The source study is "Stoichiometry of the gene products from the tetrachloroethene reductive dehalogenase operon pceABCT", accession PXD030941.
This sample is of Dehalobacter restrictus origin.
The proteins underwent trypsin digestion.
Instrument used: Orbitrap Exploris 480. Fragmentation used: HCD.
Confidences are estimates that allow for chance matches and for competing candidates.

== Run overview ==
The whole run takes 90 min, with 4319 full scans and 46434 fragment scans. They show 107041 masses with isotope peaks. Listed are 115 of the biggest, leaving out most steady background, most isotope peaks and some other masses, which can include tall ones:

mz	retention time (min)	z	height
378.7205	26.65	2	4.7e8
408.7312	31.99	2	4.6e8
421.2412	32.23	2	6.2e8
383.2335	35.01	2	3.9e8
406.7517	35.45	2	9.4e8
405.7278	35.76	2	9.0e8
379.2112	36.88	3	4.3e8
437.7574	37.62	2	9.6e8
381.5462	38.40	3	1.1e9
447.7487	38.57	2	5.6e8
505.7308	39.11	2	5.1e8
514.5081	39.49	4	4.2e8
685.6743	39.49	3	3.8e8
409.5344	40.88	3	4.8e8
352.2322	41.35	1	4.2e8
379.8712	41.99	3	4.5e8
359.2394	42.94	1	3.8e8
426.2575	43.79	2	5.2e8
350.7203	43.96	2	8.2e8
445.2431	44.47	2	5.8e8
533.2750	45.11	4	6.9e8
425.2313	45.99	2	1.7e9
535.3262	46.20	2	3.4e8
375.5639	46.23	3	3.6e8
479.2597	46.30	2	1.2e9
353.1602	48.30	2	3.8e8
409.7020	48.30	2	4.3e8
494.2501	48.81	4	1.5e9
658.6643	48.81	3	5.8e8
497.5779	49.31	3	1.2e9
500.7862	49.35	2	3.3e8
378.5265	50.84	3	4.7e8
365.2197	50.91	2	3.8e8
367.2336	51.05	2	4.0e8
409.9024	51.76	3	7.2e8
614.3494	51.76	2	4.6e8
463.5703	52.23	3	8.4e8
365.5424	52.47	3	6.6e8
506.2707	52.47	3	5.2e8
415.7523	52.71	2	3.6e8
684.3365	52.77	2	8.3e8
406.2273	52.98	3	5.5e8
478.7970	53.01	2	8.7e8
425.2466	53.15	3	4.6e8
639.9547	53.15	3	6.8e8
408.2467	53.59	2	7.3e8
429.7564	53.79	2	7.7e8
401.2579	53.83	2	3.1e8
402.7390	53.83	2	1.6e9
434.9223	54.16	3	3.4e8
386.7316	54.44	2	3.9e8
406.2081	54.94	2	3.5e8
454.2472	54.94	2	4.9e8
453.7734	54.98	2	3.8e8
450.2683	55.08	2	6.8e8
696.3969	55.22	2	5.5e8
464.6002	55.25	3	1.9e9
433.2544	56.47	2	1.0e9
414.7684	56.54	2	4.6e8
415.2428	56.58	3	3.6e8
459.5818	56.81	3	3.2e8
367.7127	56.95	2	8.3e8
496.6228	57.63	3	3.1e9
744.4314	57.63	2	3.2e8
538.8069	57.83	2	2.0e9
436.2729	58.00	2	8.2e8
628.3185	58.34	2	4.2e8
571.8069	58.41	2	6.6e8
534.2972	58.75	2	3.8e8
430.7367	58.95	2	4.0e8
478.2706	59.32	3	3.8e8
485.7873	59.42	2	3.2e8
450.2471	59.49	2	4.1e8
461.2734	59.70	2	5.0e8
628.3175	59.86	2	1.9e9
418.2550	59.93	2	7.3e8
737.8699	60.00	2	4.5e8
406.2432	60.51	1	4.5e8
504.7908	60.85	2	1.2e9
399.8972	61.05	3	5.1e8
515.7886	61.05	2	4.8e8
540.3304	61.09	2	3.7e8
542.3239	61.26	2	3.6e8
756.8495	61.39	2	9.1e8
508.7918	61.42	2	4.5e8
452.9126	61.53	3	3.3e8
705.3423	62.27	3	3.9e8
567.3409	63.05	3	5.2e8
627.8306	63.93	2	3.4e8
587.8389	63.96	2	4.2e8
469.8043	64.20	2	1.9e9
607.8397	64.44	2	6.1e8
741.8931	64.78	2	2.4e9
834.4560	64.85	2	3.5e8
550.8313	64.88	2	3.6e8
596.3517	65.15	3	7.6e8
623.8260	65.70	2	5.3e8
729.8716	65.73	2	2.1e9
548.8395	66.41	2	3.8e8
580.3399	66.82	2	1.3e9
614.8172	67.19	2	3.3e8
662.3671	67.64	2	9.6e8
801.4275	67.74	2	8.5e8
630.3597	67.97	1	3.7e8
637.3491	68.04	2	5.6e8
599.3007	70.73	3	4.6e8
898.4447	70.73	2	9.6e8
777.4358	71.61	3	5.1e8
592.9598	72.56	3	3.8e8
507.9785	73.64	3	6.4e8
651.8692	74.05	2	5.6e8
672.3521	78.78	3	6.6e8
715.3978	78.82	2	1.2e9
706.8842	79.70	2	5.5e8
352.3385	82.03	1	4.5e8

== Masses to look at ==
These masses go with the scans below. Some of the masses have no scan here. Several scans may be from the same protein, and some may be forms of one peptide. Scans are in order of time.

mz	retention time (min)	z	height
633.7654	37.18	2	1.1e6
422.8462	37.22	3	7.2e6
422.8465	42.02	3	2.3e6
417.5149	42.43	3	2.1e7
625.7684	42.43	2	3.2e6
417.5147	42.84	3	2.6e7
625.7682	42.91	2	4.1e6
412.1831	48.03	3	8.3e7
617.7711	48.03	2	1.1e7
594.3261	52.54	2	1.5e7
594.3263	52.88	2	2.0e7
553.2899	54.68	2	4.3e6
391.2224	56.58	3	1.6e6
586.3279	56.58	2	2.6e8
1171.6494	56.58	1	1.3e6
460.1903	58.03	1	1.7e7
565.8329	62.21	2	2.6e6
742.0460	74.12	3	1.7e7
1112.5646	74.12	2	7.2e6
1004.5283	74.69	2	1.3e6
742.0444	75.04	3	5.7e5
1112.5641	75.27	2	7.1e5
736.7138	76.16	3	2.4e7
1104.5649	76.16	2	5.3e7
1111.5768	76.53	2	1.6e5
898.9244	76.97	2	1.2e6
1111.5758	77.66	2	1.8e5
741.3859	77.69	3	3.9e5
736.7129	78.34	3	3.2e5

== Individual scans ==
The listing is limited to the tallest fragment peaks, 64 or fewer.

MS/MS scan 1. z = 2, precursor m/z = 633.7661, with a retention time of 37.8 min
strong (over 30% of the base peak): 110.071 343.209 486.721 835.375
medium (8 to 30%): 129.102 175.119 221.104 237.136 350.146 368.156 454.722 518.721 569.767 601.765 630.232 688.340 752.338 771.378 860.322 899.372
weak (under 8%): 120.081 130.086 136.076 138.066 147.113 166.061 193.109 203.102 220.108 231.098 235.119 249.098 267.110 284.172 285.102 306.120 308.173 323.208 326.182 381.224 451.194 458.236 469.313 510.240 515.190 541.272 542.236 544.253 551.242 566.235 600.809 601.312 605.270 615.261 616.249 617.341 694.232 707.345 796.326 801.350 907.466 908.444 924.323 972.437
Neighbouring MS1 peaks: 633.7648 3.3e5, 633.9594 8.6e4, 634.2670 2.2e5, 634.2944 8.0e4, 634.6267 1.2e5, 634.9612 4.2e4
Assignment: TEHM[+15.9949]FM[+15.9949]DPAR
Confidence: near certain
Source protein: Pyruvate, phosphate dikinase (GQ588_03370, A0A857DGC1)
Ions assigned: 343.209 -> y3, 110.071 -> Imm-H, 486.721 -> y8-64^2, 835.375 -> y7-64, 368.156 -> b3, 175.119 -> y1, 688.340 -> y6-64, 752.338 -> y6, 601.765 -> precursor-64^2, 518.721 -> y8^2, 860.322 -> b7-64, 350.146 -> b3-18, 899.372 -> y7, 203.102 -> a2, 515.190 -> b4, 972.437 -> y8-64, 541.272 -> y5-64, 458.236 -> y4, 285.102 -> HM[+15.9949] internal, 451.194 -> b4-64, 326.182 -> y3-17, 267.110 -> EH internal, 924.323 -> b7, 605.270 -> y5, 120.081 -> Imm-F, 231.098 -> b2, 249.098 -> EH-18 internal

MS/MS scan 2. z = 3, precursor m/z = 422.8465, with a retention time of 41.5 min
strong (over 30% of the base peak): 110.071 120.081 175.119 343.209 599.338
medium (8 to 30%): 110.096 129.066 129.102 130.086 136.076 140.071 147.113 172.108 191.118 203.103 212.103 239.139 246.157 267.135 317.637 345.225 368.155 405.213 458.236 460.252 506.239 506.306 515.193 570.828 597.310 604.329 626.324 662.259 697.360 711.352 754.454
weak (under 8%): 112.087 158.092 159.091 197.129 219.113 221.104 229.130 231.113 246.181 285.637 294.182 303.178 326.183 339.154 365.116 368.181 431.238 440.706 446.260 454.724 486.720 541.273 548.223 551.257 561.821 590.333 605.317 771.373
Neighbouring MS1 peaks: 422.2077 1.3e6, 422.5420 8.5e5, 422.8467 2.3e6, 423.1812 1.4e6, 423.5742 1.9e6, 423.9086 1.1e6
The same neutral mass as scan 1, in a different charge state, but 4 min later. Shared peaks include scan 1's b3, b4, y1, y3 and y4.
Assignment: TEHM[+15.9949]FM[+15.9949]DPAR
Confidence: near certain
Source protein: Pyruvate, phosphate dikinase (GQ588_03370, A0A857DGC1)
Ions assigned: 343.209 -> y3, 120.081 -> Imm-F, 110.071 -> Imm-H, 175.119 -> y1, 458.236 -> y4, 246.157 -> y2, 203.103 -> a2, 172.108 -> y3^2, 368.155 -> b3, 662.259 -> b5, 515.193 -> b4, 158.092 -> y1-17, 326.183 -> y3-17, 229.130 -> y2-17, 541.273 -> y5-64, 112.087 -> Imm-R-17

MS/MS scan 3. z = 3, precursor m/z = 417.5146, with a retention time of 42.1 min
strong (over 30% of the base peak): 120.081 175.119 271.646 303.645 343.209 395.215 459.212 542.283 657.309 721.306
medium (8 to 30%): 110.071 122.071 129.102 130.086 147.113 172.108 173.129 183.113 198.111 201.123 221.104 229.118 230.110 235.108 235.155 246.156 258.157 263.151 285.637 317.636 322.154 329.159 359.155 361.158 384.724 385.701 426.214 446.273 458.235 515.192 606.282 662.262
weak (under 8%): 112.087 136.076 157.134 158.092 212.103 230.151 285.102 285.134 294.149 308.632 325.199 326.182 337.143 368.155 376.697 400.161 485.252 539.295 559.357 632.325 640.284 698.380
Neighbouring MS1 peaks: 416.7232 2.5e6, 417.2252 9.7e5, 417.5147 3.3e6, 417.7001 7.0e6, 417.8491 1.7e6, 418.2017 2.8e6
Against scan 1, this peptide measures about 16.00 Da lighter. Shared peaks include that scan's b3, b4, y1, y3 and y4.
Assignment: TEHM[+15.9949]FMDPAR
Confidence: near certain
Source protein: Pyruvate, phosphate dikinase (GQ588_03370, A0A857DGC1)
Ions assigned: 343.209 -> y3, 120.081 -> Imm-F, 175.119 -> y1, 110.071 -> Imm-H, 458.235 -> y4, 515.192 -> b4, 662.262 -> b5, 172.108 -> y3^2, 246.156 -> y2, 368.155 -> b3, 326.182 -> y3-17, 325.199 -> y3-18, 112.087 -> Imm-R-17, 158.092 -> y1-17

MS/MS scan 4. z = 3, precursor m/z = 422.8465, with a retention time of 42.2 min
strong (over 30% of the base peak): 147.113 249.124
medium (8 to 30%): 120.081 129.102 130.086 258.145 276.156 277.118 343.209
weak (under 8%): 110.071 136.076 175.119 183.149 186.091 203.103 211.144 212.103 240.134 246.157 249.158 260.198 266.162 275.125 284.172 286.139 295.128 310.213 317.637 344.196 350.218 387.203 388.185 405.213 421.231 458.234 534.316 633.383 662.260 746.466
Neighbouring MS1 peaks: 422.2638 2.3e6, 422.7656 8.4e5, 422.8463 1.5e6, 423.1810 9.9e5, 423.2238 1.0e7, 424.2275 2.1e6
The same precursor as scan 2. The peaks in common include scan 2's b5, y1, y2, y3 and y4.
Assignment: TEHM[+15.9949]FM[+15.9949]DPAR
Confidence: very likely
Source protein: Pyruvate, phosphate dikinase (GQ588_03370, A0A857DGC1)
Ions assigned: 120.081 -> Imm-F, 343.209 -> y3, 110.071 -> Imm-H, 175.119 -> y1, 458.234 -> y4, 246.157 -> y2, 203.103 -> a2, 662.260 -> b5

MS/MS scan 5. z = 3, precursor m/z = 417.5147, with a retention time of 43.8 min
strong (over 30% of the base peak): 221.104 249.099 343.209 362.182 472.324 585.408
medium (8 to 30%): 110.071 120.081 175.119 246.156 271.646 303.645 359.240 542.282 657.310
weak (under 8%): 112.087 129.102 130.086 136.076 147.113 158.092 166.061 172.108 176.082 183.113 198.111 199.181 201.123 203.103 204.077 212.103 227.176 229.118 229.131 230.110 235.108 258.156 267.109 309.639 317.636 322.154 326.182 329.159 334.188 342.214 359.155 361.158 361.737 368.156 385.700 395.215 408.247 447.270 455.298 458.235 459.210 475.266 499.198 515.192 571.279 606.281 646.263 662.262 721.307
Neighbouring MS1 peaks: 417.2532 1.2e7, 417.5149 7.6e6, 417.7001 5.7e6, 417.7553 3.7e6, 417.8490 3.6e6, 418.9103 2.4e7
Same precursor as scan 3, but 2 min later. A modification may sit on another residue here, which would move the fragments between the two sites. Shared peaks include scan 3's b3, y1, y2, y3, y3^2 and y4.
Assignment: TEHMFM[+15.9949]DPAR
Confidence: toss-up
Close rivals: TEHM[+15.9949]FMDPAR (long shot)
Source protein: Pyruvate, phosphate dikinase (GQ588_03370, A0A857DGC1)
Ions assigned (first sequence): 343.209 -> y3, 175.119 -> y1, 246.156 -> y2, 120.081 -> Imm-F, 110.071 -> Imm-H, 172.108 -> y3^2, 458.235 -> y4, 229.131 -> y2-17, 158.092 -> y1-17, 368.156 -> b3, 112.087 -> Imm-R-17, 326.182 -> y3-17, 203.103 -> a2, 499.198 -> b4, 646.263 -> b5

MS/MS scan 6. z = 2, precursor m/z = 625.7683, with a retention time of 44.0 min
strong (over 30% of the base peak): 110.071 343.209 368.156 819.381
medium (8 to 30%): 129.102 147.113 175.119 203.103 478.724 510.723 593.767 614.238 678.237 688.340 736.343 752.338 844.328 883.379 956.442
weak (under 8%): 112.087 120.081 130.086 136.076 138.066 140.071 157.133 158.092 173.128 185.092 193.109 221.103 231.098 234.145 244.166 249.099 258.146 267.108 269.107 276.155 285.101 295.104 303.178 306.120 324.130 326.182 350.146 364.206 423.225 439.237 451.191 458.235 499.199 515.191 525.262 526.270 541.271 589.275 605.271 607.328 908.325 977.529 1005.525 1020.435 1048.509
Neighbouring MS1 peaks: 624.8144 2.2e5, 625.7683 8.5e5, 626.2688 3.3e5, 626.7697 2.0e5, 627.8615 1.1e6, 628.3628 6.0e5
The same neutral mass as scan 3, at another charge, but 2 min later. A modification may sit on another residue here, which would move the fragments between the two sites. Recurring here: that scan's b3, y1, y3 and y4.
Assignment: TEHMFM[+15.9949]DPAR
Confidence: toss-up
Close rivals: TEHM[+15.9949]FMDPAR (toss-up)
Source protein: Pyruvate, phosphate dikinase (GQ588_03370, A0A857DGC1)
Ions assigned (first sequence): 343.209 -> y3, 110.071 -> Imm-H, 368.156 -> b3, 819.381 -> y7-64, 510.723 -> y8^2, 175.119 -> y1, 478.724 -> y8-64^2, 883.379 -> y7, 688.340 -> y6-64, 752.338 -> y6, 593.767 -> precursor-64^2, 203.103 -> a2, 956.442 -> y8-64, 844.328 -> b7-64, 120.081 -> Imm-F, 269.107 -> HM internal, 908.325 -> b7, 350.146 -> b3-18, 458.235 -> y4, 1020.435 -> y8, 499.199 -> b4, 267.108 -> EH internal, 326.182 -> y3-17, 249.099 -> EH-18 internal, 231.098 -> b2, 605.271 -> y5, 112.087 -> Imm-R-17, 158.092 -> y1-17, 541.271 -> y5-64

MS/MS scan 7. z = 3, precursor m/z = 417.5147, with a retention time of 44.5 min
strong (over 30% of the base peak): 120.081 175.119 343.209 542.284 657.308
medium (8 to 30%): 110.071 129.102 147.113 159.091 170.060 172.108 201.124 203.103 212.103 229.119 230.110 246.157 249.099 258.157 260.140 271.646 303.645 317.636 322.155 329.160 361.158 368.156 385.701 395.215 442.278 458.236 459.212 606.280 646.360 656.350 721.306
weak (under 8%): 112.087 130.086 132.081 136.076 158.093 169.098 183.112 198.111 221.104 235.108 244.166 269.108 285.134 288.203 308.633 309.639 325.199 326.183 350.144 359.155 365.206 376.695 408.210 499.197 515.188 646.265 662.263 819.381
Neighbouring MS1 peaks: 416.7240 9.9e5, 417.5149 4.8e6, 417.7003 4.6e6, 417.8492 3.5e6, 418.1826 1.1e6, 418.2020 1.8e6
Same precursor as scan 3, but 2 min later. A modification may sit on another residue here, which would move the fragments between the two sites. Recurring here: that scan's b3, y1, y2, y3, y3^2 and y4.
Assignment: TEHMFM[+15.9949]DPAR
Confidence: very likely
Close rivals: TEHM[+15.9949]FMDPAR (long shot)
Source protein: Pyruvate, phosphate dikinase (GQ588_03370, A0A857DGC1)
Ions assigned (first sequence): 343.209 -> y3, 120.081 -> Imm-F, 175.119 -> y1, 110.071 -> Imm-H, 458.236 -> y4, 368.156 -> b3, 172.108 -> y3^2, 246.157 -> y2, 203.103 -> a2, 326.183 -> y3-17, 350.144 -> b3-18, 646.265 -> b5, 158.093 -> y1-17, 499.197 -> b4, 325.199 -> y3-18, 819.381 -> y7-64, 112.087 -> Imm-R-17

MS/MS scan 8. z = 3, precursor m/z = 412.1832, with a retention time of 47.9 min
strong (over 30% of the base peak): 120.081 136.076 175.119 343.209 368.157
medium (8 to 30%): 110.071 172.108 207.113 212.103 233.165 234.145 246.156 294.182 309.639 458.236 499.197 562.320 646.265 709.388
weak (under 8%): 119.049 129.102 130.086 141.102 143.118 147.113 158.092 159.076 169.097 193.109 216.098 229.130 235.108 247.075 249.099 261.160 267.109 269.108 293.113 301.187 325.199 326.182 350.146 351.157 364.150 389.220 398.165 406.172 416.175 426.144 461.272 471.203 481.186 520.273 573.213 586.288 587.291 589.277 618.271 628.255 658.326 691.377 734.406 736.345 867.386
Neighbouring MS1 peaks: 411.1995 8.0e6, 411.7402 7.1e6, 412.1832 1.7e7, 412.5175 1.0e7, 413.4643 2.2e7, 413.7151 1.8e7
Compared with scan 3, the neutral mass is about 15.99 Da lighter. Shared peaks include scan 3's b3, y1, y2, y3, y3^2 and y4. Shifted by that mass: that scan's b4 to 499.197, b5 to 646.265.
Assignment: TEHMFMDPAR
Confidence: near certain
Source protein: Pyruvate, phosphate dikinase (GQ588_03370, A0A857DGC1)
Ions assigned: 343.209 -> y3, 120.081 -> Imm-F, 368.157 -> b3, 175.119 -> y1, 172.108 -> y3^2, 499.197 -> b4, 646.265 -> b5, 110.071 -> Imm-H, 246.156 -> y2, 458.236 -> y4, 618.271 -> a5, 326.182 -> y3-17, 269.108 -> HM internal, 628.255 -> b5-18, 350.146 -> b3-18, 589.277 -> y5, 325.199 -> y3-18, 267.109 -> EH internal, 471.203 -> a4, 481.186 -> b4-18, 169.097 -> PA internal, 158.092 -> y1-17, 416.175 -> HMF internal, 247.075 -> MD internal, 736.345 -> y6, 249.099 -> EH-18 internal, 229.130 -> y2-17, 867.386 -> y7, 141.102 -> PA-28 internal

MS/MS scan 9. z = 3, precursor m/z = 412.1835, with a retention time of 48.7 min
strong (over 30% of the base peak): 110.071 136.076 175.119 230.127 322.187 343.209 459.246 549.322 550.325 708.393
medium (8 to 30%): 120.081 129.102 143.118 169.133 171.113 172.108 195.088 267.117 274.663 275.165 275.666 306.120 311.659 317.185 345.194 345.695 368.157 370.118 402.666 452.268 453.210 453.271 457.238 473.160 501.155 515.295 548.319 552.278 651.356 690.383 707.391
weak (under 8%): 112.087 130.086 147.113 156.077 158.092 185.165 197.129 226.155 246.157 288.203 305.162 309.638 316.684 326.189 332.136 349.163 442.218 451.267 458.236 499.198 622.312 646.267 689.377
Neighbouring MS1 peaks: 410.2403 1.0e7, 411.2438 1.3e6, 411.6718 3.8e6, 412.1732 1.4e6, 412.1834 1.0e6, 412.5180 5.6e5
The same precursor as scan 8. The peaks in common include scan 8's b3, b4, b5, y1, y2, y3, y3^2 and y4.
Assignment: TEHMFMDPAR
Confidence: near certain
Source protein: Pyruvate, phosphate dikinase (GQ588_03370, A0A857DGC1)
Ions assigned: 110.071 -> Imm-H, 175.119 -> y1, 343.209 -> y3, 120.081 -> Imm-F, 368.157 -> b3, 172.108 -> y3^2, 499.198 -> b4, 158.092 -> y1-17, 112.087 -> Imm-R-17, 246.157 -> y2, 646.267 -> b5, 458.236 -> y4

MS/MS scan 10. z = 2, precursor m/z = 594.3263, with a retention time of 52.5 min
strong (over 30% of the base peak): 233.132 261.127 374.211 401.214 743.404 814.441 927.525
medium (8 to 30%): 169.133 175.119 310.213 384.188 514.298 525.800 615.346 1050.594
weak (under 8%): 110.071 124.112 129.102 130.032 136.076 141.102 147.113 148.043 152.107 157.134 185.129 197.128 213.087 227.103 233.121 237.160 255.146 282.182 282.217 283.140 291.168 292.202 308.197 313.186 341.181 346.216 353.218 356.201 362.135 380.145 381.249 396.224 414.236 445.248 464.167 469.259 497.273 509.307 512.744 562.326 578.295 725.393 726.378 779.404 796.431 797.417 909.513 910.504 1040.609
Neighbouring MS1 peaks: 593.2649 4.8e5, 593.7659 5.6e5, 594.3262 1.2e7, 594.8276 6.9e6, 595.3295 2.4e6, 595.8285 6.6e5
Assignment: M[+15.9949]ILAQTLPER
Confidence: near certain
Source protein: Pyruvate, phosphate dikinase (GQ588_03370, A0A857DGC1)
Ions assigned: 233.132 -> a2, 927.525 -> y8, 814.441 -> y7, 261.127 -> b2, 743.404 -> y6, 374.211 -> b3, 401.214 -> y3, 615.346 -> y5, 384.188 -> y3-17, 175.119 -> y1, 514.298 -> y4, 310.213 -> b3-64, 1040.609 -> y9, 726.378 -> y6-17, 197.128 -> b2-64, 725.393 -> y6-18, 445.248 -> b4, 910.504 -> y8-17, 797.417 -> y7-17, 381.249 -> b4-64, 909.513 -> y8-18, 796.431 -> y7-18, 356.201 -> b3-18, 414.236 -> LAQT internal, 346.216 -> a3, 227.103 -> PE internal, 509.307 -> b5-64, 562.326 -> precursor-64^2, 185.129 -> LA internal, 497.273 -> y4-17, 157.134 -> LA-28 internal, 313.186 -> LAQ internal

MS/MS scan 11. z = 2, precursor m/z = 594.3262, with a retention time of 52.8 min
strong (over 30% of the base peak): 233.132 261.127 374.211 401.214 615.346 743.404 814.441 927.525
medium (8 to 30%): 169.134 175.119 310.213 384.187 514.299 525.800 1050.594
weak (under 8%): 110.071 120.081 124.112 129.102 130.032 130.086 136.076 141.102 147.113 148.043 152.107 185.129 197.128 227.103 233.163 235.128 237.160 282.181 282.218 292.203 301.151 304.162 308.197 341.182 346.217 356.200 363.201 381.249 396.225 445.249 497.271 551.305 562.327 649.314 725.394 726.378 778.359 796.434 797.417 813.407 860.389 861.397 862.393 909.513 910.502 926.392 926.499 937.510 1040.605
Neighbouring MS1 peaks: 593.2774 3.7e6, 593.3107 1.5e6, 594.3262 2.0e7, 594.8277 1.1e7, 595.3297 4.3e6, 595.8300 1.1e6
The same precursor as scan 10 and at about the same time. The peaks in common include scan 10's y1, y3, y4, y5, y6, y7, y8 and y9.
Assignment: M[+15.9949]ILAQTLPER
Confidence: near certain
Source protein: Pyruvate, phosphate dikinase (GQ588_03370, A0A857DGC1)
Ions assigned: 927.525 -> y8, 233.132 -> a2, 814.441 -> y7, 743.404 -> y6, 261.127 -> b2, 374.211 -> b3, 615.346 -> y5, 401.214 -> y3, 175.119 -> y1, 384.187 -> y3-17, 514.299 -> y4, 310.213 -> b3-64, 1040.605 -> y9, 726.378 -> y6-17, 197.128 -> b2-64, 725.394 -> y6-18, 445.249 -> b4, 381.249 -> b4-64, 797.417 -> y7-17, 910.502 -> y8-17, 796.434 -> y7-18, 346.217 -> a3, 909.513 -> y8-18, 185.129 -> LA internal, 356.200 -> b3-18, 363.201 -> y6-18^2, 227.103 -> PE internal, 562.327 -> precursor-64^2, 497.271 -> y4-17, 304.162 -> y2, 301.151 -> AQT internal

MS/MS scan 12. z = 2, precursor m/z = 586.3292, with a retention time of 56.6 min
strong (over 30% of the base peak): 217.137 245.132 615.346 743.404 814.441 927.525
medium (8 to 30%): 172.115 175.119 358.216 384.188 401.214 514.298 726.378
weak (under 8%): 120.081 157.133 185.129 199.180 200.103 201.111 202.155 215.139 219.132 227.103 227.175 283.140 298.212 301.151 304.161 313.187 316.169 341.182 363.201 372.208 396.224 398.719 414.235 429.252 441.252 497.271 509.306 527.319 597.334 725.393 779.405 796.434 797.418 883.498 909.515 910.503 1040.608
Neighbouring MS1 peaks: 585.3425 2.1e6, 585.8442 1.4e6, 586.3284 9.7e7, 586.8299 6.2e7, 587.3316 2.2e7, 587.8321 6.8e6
Relative to scan 11, the neutral mass is about 15.99 Da lighter. Recurring here: scan 11's y2, y3, y4, y5, y6, y7, y8 and y9. Shifted by that mass: that scan's b2 to 245.132, b3 to 358.216, b4 to 429.252.
Assignment: MILAQTLPER
Confidence: near certain
Source protein: Pyruvate, phosphate dikinase (GQ588_03370, A0A857DGC1)
Ions assigned: 217.137 -> a2, 927.525 -> y8, 814.441 -> y7, 245.132 -> b2, 743.404 -> y6, 615.346 -> y5, 401.214 -> y3, 514.298 -> y4, 358.216 -> b3, 384.188 -> y3-17, 175.119 -> y1, 726.378 -> y6-17, 185.129 -> LA internal, 363.201 -> y6-18^2, 1040.608 -> y9, 157.133 -> LA-28 internal, 725.393 -> y6-18, 910.503 -> y8-17, 199.180 -> IL-28 internal, 313.187 -> LAQ internal, 797.418 -> y7-17, 227.175 -> IL internal, 429.252 -> b4, 200.103 -> AQ internal, 796.434 -> y7-18, 909.515 -> y8-18, 414.235 -> LAQT internal, 301.151 -> AQT internal, 298.212 -> ILA internal, 372.208 -> y6^2, 597.334 -> y5-18, 283.140 -> AQT-18 internal, 227.103 -> PE internal, 497.271 -> y4-17, 398.719 -> y7-18^2, 215.139 -> TL internal, 304.161 -> y2

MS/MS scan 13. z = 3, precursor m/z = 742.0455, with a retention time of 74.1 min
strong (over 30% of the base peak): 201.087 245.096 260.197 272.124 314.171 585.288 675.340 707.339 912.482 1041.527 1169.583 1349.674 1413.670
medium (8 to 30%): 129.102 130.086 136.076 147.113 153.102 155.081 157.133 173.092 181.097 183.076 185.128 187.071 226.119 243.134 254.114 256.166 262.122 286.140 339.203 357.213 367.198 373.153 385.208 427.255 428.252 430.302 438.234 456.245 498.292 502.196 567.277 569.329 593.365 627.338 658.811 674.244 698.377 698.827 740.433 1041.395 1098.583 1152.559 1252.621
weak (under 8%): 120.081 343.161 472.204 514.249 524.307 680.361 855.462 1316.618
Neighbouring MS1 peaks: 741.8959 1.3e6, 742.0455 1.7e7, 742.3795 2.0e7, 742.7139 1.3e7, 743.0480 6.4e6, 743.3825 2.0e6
Assignment: EAALAELLPM[+15.9949]QEGDFYGILK
Confidence: near certain
Source protein: Pyruvate, phosphate dikinase (GQ588_03370, A0A857DGC1)
Ions assigned: 707.339 -> y12^2, 314.171 -> LAE internal, 201.087 -> b2, 245.096 -> PM[+15.9949] internal, 912.482 -> y8, 272.124 -> b3, 585.288 -> b6, 260.197 -> y2, 1349.674 -> y12-64, 675.340 -> y12-64^2, 1041.527 -> y9, 1413.670 -> y12, 1169.583 -> y10, 367.198 -> b4-18, 1152.559 -> y10-17, 740.433 -> y6, 173.092 -> a2, 373.153 -> PM[+15.9949]Q internal, 385.208 -> b4, 147.113 -> y1, 502.196 -> PM[+15.9949]QE internal, 438.234 -> b5-18, 430.302 -> y4, 698.377 -> b7, 427.255 -> LAEL internal, 567.277 -> b6-18, 456.245 -> b5, 674.244 -> PM[+15.9949]QEGD internal, 593.365 -> y5, 129.102 -> y1-18, 185.128 -> AL internal, 698.827 -> y12-17^2, 243.134 -> EL internal, 254.114 -> b3-18, 256.166 -> AAL internal, 157.133 -> AL-28 internal, 183.076 -> b2-18, 357.213 -> a4, 130.086 -> y1-17, 136.076 -> Imm-Y, 187.071 -> EG internal, 1252.621 -> y11-64, 658.811 -> y11^2, 428.252 -> a5, 1316.618 -> y11, 120.081 -> Imm-F, 855.462 -> y7, 680.361 -> b7-18

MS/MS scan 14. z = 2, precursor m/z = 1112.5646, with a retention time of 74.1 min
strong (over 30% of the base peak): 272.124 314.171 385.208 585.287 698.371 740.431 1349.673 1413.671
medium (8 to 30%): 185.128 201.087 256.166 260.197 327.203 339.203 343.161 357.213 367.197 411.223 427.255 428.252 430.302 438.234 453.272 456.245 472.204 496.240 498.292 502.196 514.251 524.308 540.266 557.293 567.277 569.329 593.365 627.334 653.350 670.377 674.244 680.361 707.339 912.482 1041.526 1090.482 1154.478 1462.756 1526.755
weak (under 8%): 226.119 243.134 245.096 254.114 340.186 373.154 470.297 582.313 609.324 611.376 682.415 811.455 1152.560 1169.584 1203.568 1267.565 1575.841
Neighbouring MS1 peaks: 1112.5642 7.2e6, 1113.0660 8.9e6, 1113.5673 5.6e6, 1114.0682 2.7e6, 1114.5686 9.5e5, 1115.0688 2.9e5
The same neutral mass as scan 13, at another charge and at about the same time. Shared peaks include scan 13's y4, y5, y6, y8, y9, y10, y12 and y12^2.
Assignment: EAALAELLPM[+15.9949]QEGDFYGILK
Confidence: near certain
Source protein: Pyruvate, phosphate dikinase (GQ588_03370, A0A857DGC1)
Ions assigned: 1349.673 -> y12-64, 1413.671 -> y12, 585.287 -> b6, 698.371 -> b7, 272.124 -> b3, 314.171 -> LAE internal, 385.208 -> b4, 740.431 -> y6, 456.245 -> b5, 201.087 -> b2, 567.277 -> b6-18, 367.197 -> b4-18, 438.234 -> b5-18, 912.482 -> y8, 707.339 -> y12^2, 1526.755 -> y13, 427.255 -> LAEL internal, 1462.756 -> y13-64, 430.302 -> y4, 670.377 -> a7, 256.166 -> AAL internal, 674.244 -> PM[+15.9949]QEGD internal, 593.365 -> y5, 557.293 -> a6, 260.197 -> y2, 357.213 -> a4, 185.128 -> AL internal, 428.252 -> a5, 453.272 -> ELLP internal, 1041.526 -> y9, 680.361 -> b7-18, 502.196 -> PM[+15.9949]QE internal, 327.203 -> AALA internal, 1169.584 -> y10, 243.134 -> EL internal, 373.154 -> PM[+15.9949]Q internal, 254.114 -> b3-18, 811.455 -> b8, 1152.560 -> y10-17, 245.096 -> PM[+15.9949] internal, 1575.841 -> y14-64

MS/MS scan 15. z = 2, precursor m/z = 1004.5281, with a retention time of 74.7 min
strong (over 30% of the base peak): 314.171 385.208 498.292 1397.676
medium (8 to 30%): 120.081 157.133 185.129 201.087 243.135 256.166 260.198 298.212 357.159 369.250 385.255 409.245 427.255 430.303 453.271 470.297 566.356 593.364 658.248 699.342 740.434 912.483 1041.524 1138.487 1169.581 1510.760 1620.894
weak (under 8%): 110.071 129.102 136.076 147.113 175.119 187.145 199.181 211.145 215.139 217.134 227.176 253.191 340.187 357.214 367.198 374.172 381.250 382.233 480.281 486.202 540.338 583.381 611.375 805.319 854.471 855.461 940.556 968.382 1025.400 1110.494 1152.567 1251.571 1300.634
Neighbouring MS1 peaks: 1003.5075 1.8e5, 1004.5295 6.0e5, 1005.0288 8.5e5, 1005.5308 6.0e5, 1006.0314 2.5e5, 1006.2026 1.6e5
Relative to scan 14, the neutral mass is about 216.07 Da lighter. Recurring here: scan 14's y2, y4, y5, y6, y8, y9 and y10.
Assignment: ALAELLPMQEGDFYGILK
Confidence: near certain
Source protein: Pyruvate, phosphate dikinase (GQ588_03370, A0A857DGC1)
Ions assigned: 1397.676 -> y12, 385.208 -> b4, 498.292 -> b5, 314.171 -> LAE internal, 470.297 -> a5, 185.129 -> b2, 427.255 -> LAEL internal, 453.271 -> ELLP internal, 201.087 -> AE internal, 256.166 -> b3, 740.434 -> y6, 912.483 -> y8, 1510.760 -> y13, 658.248 -> PMQEGD internal, 1041.524 -> y9, 357.159 -> PMQ internal, 260.198 -> y2, 593.364 -> y5, 243.135 -> EL internal, 157.133 -> a2, 699.342 -> y12^2, 120.081 -> Imm-F, 430.303 -> y4, 1169.581 -> y10, 480.281 -> b5-18, 611.375 -> b6, 486.202 -> PMQE internal, 357.214 -> a4, 129.102 -> y1-18, 215.139 -> EL-28 internal, 147.113 -> y1, 136.076 -> Imm-Y, 367.198 -> b4-18, 199.181 -> LL-28 internal, 227.176 -> LL internal, 583.381 -> a6, 1152.567 -> y10-17, 211.145 -> LP internal, 855.461 -> y7, 1300.634 -> y11

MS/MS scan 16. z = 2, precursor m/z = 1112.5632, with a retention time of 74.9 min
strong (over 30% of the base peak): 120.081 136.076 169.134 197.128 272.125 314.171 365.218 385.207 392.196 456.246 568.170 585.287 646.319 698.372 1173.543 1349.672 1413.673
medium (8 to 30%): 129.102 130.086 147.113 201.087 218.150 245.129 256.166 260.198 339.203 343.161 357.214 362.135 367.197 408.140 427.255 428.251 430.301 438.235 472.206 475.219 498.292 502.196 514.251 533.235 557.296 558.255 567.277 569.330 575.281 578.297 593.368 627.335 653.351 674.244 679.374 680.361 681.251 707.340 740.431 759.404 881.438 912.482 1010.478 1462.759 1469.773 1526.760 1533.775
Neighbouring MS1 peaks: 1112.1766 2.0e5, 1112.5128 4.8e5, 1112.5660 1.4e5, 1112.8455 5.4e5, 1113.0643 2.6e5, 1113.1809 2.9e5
The same precursor as scan 14. Recurring here: that scan's y2, y4, y5, y6, y8, y12, y12^2 and y13.
Assignment: EAALAELLPM[+15.9949]QEGDFYGILK
Confidence: near certain
Source protein: Pyruvate, phosphate dikinase (GQ588_03370, A0A857DGC1)
Ions assigned: 1413.673 -> y12, 1349.672 -> y12-64, 585.287 -> b6, 698.372 -> b7, 272.125 -> b3, 385.207 -> b4, 120.081 -> Imm-F, 136.076 -> Imm-Y, 314.171 -> LAE internal, 456.246 -> b5, 740.431 -> y6, 438.235 -> b5-18, 201.087 -> b2, 147.113 -> y1, 367.197 -> b4-18, 1462.759 -> y13-64, 912.482 -> y8, 567.277 -> b6-18, 1526.760 -> y13, 256.166 -> AAL internal, 430.301 -> y4, 427.255 -> LAEL internal, 260.198 -> y2, 557.296 -> a6, 674.244 -> PM[+15.9949]QEGD internal, 129.102 -> y1-18, 593.368 -> y5, 680.361 -> b7-18, 357.214 -> a4, 707.340 -> y12^2, 130.086 -> y1-17, 428.251 -> a5, 502.196 -> PM[+15.9949]QE internal
Probable co-eluting peptide: IFDQAAIC[+57.0215]YEDIPVYDTFYESDSNIFAK [z=3] - 218.150 -> y2, 365.218 -> y3, 575.281 -> b5, 646.319 -> b6, 679.374 -> y6, 759.404 -> b7, 881.438 -> y8, 1010.478 -> y9, 1173.543 -> y10

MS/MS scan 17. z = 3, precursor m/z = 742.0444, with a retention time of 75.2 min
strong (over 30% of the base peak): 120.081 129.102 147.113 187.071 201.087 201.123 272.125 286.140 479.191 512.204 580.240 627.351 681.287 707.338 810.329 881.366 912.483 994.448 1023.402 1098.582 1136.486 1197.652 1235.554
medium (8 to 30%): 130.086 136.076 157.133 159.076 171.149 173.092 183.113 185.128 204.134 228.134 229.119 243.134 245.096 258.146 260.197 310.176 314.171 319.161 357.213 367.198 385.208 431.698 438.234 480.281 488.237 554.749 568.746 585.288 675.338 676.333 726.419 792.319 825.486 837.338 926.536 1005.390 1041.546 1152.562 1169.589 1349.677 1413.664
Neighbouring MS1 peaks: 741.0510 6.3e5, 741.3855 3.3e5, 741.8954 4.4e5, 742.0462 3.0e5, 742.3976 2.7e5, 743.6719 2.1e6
Same neutral mass as scan 16, in a different charge state and at about the same time. Shared peaks include that scan's b3, b4, b6, y1, y2, y8, y12 and y12^2.
Assignment: EAALAELLPM[+15.9949]QEGDFYGILK
Confidence: very likely
Source protein: Pyruvate, phosphate dikinase (GQ588_03370, A0A857DGC1)
Ions assigned: 707.338 -> y12^2, 129.102 -> y1-18, 201.087 -> b2, 120.081 -> Imm-F, 912.483 -> y8, 147.113 -> y1, 272.125 -> b3, 314.171 -> LAE internal, 385.208 -> b4, 260.197 -> y2, 136.076 -> Imm-Y, 585.288 -> b6, 675.338 -> y12-64^2, 367.198 -> b4-18, 173.092 -> a2, 1413.664 -> y12, 1169.589 -> y10, 130.086 -> y1-17, 1349.677 -> y12-64, 1152.562 -> y10-17, 438.234 -> b5-18, 357.213 -> a4

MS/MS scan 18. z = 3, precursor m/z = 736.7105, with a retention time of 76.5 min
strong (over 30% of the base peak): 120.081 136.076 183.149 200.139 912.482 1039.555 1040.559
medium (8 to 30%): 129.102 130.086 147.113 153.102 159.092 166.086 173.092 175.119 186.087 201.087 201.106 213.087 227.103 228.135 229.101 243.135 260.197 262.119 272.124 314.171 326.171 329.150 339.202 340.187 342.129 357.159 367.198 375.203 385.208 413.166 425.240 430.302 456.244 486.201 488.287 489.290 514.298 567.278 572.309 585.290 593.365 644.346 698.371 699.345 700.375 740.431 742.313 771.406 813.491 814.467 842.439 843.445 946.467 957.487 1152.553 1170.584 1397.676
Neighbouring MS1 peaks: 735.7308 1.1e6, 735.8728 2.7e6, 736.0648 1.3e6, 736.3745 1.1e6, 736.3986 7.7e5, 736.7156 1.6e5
Relative to scan 17, the neutral mass is about 16.00 Da lighter. The peaks in common include that scan's b2, b3, b4, b6, y1, y2 and y8. Shifted by that mass, divided by the ion's charge: that scan's y12 to 1397.676, y12^2 to 699.345.
Assignment: EAALAELLPMQEGDFYGILK
Confidence: near certain
Source protein: Pyruvate, phosphate dikinase (GQ588_03370, A0A857DGC1)
Ions assigned: 136.076 -> Imm-Y, 120.081 -> Imm-F, 1039.555 -> b10, 912.482 -> y8, 201.087 -> b2, 314.171 -> LAE internal, 698.371 -> b7, 585.290 -> b6, 147.113 -> y1, 201.106 -> PM-28 internal, 357.159 -> PMQ internal, 229.101 -> PM internal, 1152.553 -> y10-17, 1397.676 -> y12, 260.197 -> y2, 272.124 -> b3, 129.102 -> y1-18, 456.244 -> b5, 367.198 -> b4-18, 430.302 -> y4, 699.345 -> y12^2, 567.278 -> b6-18, 593.365 -> y5, 385.208 -> b4, 243.135 -> EL internal, 740.431 -> y6, 130.086 -> y1-17, 173.092 -> a2, 486.201 -> PMQE internal
Probable co-eluting peptide: DPIVFAQANPIPEIWPIER [z=3] - 175.119 -> y1, 213.087 -> b2, 326.171 -> b3, 425.240 -> b4, 514.298 -> y4, 572.309 -> b5, 700.375 -> y5, 771.406 -> b7, 842.439 -> b8

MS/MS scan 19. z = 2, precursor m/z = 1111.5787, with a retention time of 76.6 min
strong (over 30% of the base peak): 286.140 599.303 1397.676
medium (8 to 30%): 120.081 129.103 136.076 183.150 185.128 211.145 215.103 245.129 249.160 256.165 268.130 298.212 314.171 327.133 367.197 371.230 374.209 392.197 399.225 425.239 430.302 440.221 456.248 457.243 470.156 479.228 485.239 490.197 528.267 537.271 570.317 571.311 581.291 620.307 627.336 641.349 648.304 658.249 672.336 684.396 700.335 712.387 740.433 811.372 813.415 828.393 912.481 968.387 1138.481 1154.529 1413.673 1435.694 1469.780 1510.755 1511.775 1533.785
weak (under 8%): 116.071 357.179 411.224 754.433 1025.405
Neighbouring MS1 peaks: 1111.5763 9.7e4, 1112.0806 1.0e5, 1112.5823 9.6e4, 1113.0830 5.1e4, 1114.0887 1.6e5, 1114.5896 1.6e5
Assignment: E[+14.0157]AALAELLPMQEGDFYGILK
Confidence: toss-up
Source protein: Pyruvate, phosphate dikinase (GQ588_03370, A0A857DGC1), if the peptide is right
Ions assigned: 1397.676 -> y12, 599.303 -> b6, 286.140 -> b3, 712.387 -> b7, 740.433 -> y6, 136.076 -> Imm-Y, 399.225 -> b4, 1510.755 -> y13, 120.081 -> Imm-F, 912.481 -> y8, 314.171 -> LAE internal, 268.130 -> b3-18, 430.302 -> y4, 371.230 -> a4, 215.103 -> b2, 129.103 -> y1-18, 684.396 -> a7, 581.291 -> b6-18, 256.165 -> AAL internal, 571.311 -> a6, 658.249 -> PMQEGD internal, 116.071 -> a1

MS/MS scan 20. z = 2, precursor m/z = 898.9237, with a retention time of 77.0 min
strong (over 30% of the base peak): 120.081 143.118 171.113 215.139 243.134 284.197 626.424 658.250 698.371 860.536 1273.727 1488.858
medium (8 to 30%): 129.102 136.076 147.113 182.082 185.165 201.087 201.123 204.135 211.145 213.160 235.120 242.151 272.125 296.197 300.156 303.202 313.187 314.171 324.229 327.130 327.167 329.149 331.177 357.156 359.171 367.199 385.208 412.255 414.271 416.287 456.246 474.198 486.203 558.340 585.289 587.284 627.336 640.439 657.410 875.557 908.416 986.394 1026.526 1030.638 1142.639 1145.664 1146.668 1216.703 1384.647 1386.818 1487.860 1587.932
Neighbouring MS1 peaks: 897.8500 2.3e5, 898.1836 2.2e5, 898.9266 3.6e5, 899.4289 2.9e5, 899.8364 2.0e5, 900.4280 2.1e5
Relative to scan 18, the neutral mass is about 411.28 Da lighter. Recurring here: that scan's b2, b3, b4, b5, b6 and b7. Shifted by that mass: that scan's y5 to 182.082 (y1 here), y6 to 329.149 (y2 here), y12 to 986.394 (y8 here).
Assignment: EAALAELLPMQEGDFY
Confidence: very likely
Source protein: Pyruvate, phosphate dikinase (GQ588_03370, A0A857DGC1)
Ions assigned: 120.081 -> Imm-F, 698.371 -> b7, 986.394 -> y8, 272.125 -> b3, 585.289 -> b6, 456.246 -> b5, 385.208 -> b4, 201.087 -> b2, 136.076 -> Imm-Y, 329.149 -> y2, 367.199 -> b4-18, 182.082 -> y1

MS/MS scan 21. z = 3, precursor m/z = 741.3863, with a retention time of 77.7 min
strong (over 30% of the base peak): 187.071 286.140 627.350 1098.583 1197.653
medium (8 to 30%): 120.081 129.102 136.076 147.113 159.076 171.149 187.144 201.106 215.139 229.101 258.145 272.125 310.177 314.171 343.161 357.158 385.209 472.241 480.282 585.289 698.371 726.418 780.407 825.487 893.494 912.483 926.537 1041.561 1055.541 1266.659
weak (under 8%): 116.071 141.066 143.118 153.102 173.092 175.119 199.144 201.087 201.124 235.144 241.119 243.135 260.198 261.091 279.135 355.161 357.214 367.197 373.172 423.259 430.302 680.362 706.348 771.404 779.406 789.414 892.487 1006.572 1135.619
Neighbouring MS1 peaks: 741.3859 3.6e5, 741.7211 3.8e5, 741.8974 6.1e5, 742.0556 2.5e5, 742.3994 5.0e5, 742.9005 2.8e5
Compared with scan 18, the neutral mass is about 14.03 Da heavier. The peaks in common include that scan's b3, b4, b6, b7, y1, y2, y4 and y8. Moved by the same mass, divided by the ion's charge: scan 18's y12^2 to 706.348.
Assignment: EAALAELLPMQE[+14.0157]GDFYGILK
Confidence: very likely
Source protein: Pyruvate, phosphate dikinase (GQ588_03370, A0A857DGC1)
Ions assigned: 385.209 -> b4, 187.144 -> y3^2, 147.113 -> y1, 272.125 -> b3, 120.081 -> Imm-F, 129.102 -> y1-18, 912.483 -> y8, 1055.541 -> y9, 698.371 -> b7, 136.076 -> Imm-Y, 585.289 -> b6, 260.198 -> y2, 367.197 -> b4-18, 357.214 -> a4, 201.087 -> b2, 706.348 -> y12^2, 430.302 -> y4, 680.362 -> b7-18, 173.092 -> a2

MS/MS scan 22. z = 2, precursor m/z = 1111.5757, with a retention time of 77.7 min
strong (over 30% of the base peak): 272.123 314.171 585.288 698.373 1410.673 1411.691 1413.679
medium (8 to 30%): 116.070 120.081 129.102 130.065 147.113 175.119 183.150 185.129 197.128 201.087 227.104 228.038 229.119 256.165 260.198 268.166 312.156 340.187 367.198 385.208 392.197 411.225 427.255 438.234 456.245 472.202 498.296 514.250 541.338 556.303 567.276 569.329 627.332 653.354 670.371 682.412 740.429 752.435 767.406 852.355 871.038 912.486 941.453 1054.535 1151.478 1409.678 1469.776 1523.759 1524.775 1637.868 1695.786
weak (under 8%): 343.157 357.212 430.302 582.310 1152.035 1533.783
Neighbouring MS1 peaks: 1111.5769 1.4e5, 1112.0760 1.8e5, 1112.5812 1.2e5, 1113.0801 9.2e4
Same neutral mass as scan 21, at another charge and at about the same time. Shared peaks include scan 21's b3, b4, b6, b7, y1, y2, y4 and y8.
Assignment: EAALAELLPMQE[+14.0157]GDFYGILK
Confidence: likely
Source protein: Pyruvate, phosphate dikinase (GQ588_03370, A0A857DGC1), if the peptide is right
Ions assigned: 1411.691 -> y12, 314.171 -> LAE internal, 698.373 -> b7, 272.123 -> b3, 585.288 -> b6, 385.208 -> b4, 120.081 -> Imm-F, 456.245 -> b5, 367.198 -> b4-18, 567.276 -> b6-18, 1524.775 -> y13, 740.429 -> y6, 129.102 -> y1-18, 201.087 -> b2, 438.234 -> b5-18, 147.113 -> y1, 427.255 -> LAEL internal, 256.165 -> AAL internal, 912.486 -> y8, 185.129 -> AL internal, 1637.868 -> y14, 260.198 -> y2, 430.302 -> y4, 357.212 -> a4

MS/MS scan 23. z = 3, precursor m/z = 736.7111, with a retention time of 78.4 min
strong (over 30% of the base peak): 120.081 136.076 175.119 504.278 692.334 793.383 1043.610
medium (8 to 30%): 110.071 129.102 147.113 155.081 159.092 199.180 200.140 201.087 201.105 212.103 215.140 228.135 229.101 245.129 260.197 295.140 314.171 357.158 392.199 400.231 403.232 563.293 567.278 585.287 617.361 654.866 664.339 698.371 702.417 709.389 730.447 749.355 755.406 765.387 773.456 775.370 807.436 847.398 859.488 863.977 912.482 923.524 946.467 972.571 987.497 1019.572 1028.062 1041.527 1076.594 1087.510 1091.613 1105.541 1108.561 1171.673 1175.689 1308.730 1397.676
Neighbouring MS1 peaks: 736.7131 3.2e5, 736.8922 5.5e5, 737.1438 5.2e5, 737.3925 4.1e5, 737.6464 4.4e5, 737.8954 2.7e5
The same precursor as scan 18, but 2 min later. The peaks in common include that scan's b2, b6, b7, y1, y2, y8 and y12.
Assignment: EAALAELLPMQEGDFYGILK
Confidence: very likely
Source protein: Pyruvate, phosphate dikinase (GQ588_03370, A0A857DGC1)
Ions assigned: 136.076 -> Imm-Y, 120.081 -> Imm-F, 912.482 -> y8, 147.113 -> y1, 129.102 -> y1-18, 314.171 -> LAE internal, 1397.676 -> y12, 201.087 -> b2, 1041.527 -> y9, 357.158 -> PMQ internal, 567.278 -> b6-18, 585.287 -> b6, 260.197 -> y2, 698.371 -> b7
Probable co-eluting peptide: SRGVYETPGGTILYAAHQALELLTLDR [z=4] - 175.119 -> y1, 400.231 -> b4, 403.232 -> y3, 504.278 -> y4, 563.293 -> b5, 617.361 -> y5, 692.334 -> b6, 730.447 -> y6, 793.383 -> b7, 859.488 -> y7, 972.571 -> y8, 1043.610 -> y9, 1171.673 -> y10, 1308.730 -> y11

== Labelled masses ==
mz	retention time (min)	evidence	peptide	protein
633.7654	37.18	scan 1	TEHM[+15.9949]FM[+15.9949]DPAR	Pyruvate, phosphate dikinase (A0A857DGC1)
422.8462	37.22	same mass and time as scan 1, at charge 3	TEHM[+15.9949]FM[+15.9949]DPAR	Pyruvate, phosphate dikinase (A0A857DGC1)
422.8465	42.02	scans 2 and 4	TEHM[+15.9949]FM[+15.9949]DPAR	Pyruvate, phosphate dikinase (A0A857DGC1)
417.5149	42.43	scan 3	TEHM[+15.9949]FMDPAR	Pyruvate, phosphate dikinase (A0A857DGC1)
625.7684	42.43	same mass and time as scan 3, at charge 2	TEHM[+15.9949]FMDPAR	Pyruvate, phosphate dikinase (A0A857DGC1)
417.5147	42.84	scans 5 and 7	TEHMFM[+15.9949]DPAR (site uncertain)	Pyruvate, phosphate dikinase (A0A857DGC1)
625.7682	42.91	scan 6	TEHMFM[+15.9949]DPAR (site uncertain)	Pyruvate, phosphate dikinase (A0A857DGC1)
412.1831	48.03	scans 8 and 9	TEHMFMDPAR	Pyruvate, phosphate dikinase (A0A857DGC1)
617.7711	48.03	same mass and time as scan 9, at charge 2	TEHMFMDPAR	Pyruvate, phosphate dikinase (A0A857DGC1)
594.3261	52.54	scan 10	M[+15.9949]ILAQTLPER	Pyruvate, phosphate dikinase (A0A857DGC1)
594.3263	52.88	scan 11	M[+15.9949]ILAQTLPER	Pyruvate, phosphate dikinase (A0A857DGC1)
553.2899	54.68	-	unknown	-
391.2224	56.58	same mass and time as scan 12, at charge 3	MILAQTLPER	Pyruvate, phosphate dikinase (A0A857DGC1)
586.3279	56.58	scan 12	MILAQTLPER	Pyruvate, phosphate dikinase (A0A857DGC1)
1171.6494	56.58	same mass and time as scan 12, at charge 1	MILAQTLPER	Pyruvate, phosphate dikinase (A0A857DGC1)
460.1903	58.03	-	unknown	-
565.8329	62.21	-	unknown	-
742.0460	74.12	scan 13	EAALAELLPM[+15.9949]QEGDFYGILK	Pyruvate, phosphate dikinase (A0A857DGC1)
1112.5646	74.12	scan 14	EAALAELLPM[+15.9949]QEGDFYGILK	Pyruvate, phosphate dikinase (A0A857DGC1)
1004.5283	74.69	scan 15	ALAELLPMQEGDFYGILK	Pyruvate, phosphate dikinase (A0A857DGC1)
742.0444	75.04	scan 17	EAALAELLPM[+15.9949]QEGDFYGILK	Pyruvate, phosphate dikinase (A0A857DGC1)
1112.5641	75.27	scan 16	EAALAELLPM[+15.9949]QEGDFYGILK	Pyruvate, phosphate dikinase (A0A857DGC1)
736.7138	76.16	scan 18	EAALAELLPMQEGDFYGILK	Pyruvate, phosphate dikinase (A0A857DGC1)
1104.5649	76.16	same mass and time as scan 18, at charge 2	EAALAELLPMQEGDFYGILK	Pyruvate, phosphate dikinase (A0A857DGC1)
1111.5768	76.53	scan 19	E[+14.0157]AALAELLPMQEGDFYGILK (only a guess)	Pyruvate, phosphate dikinase (A0A857DGC1), if the peptide is right
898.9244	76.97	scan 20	EAALAELLPMQEGDFY	Pyruvate, phosphate dikinase (A0A857DGC1)
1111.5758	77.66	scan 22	EAALAELLPMQE[+14.0157]GDFYGILK (uncertain)	Pyruvate, phosphate dikinase (A0A857DGC1), if the peptide is right
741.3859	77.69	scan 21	EAALAELLPMQE[+14.0157]GDFYGILK	Pyruvate, phosphate dikinase (A0A857DGC1)
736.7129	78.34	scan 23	EAALAELLPMQEGDFYGILK	Pyruvate, phosphate dikinase (A0A857DGC1)

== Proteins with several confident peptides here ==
- Scans 1, 2, 3, 4, 5, 6, 7, 8, 9, 10, 11, 12, 13, 14, 15, 16, 17, 18, 20, 21 and 23: 5 peptides of Pyruvate, phosphate dikinase (GQ588_03370, A0A857DGC1). These scans cover residues 561-570 and 577-606 of its 887 residues. Scans 19 and 22 may belong here too.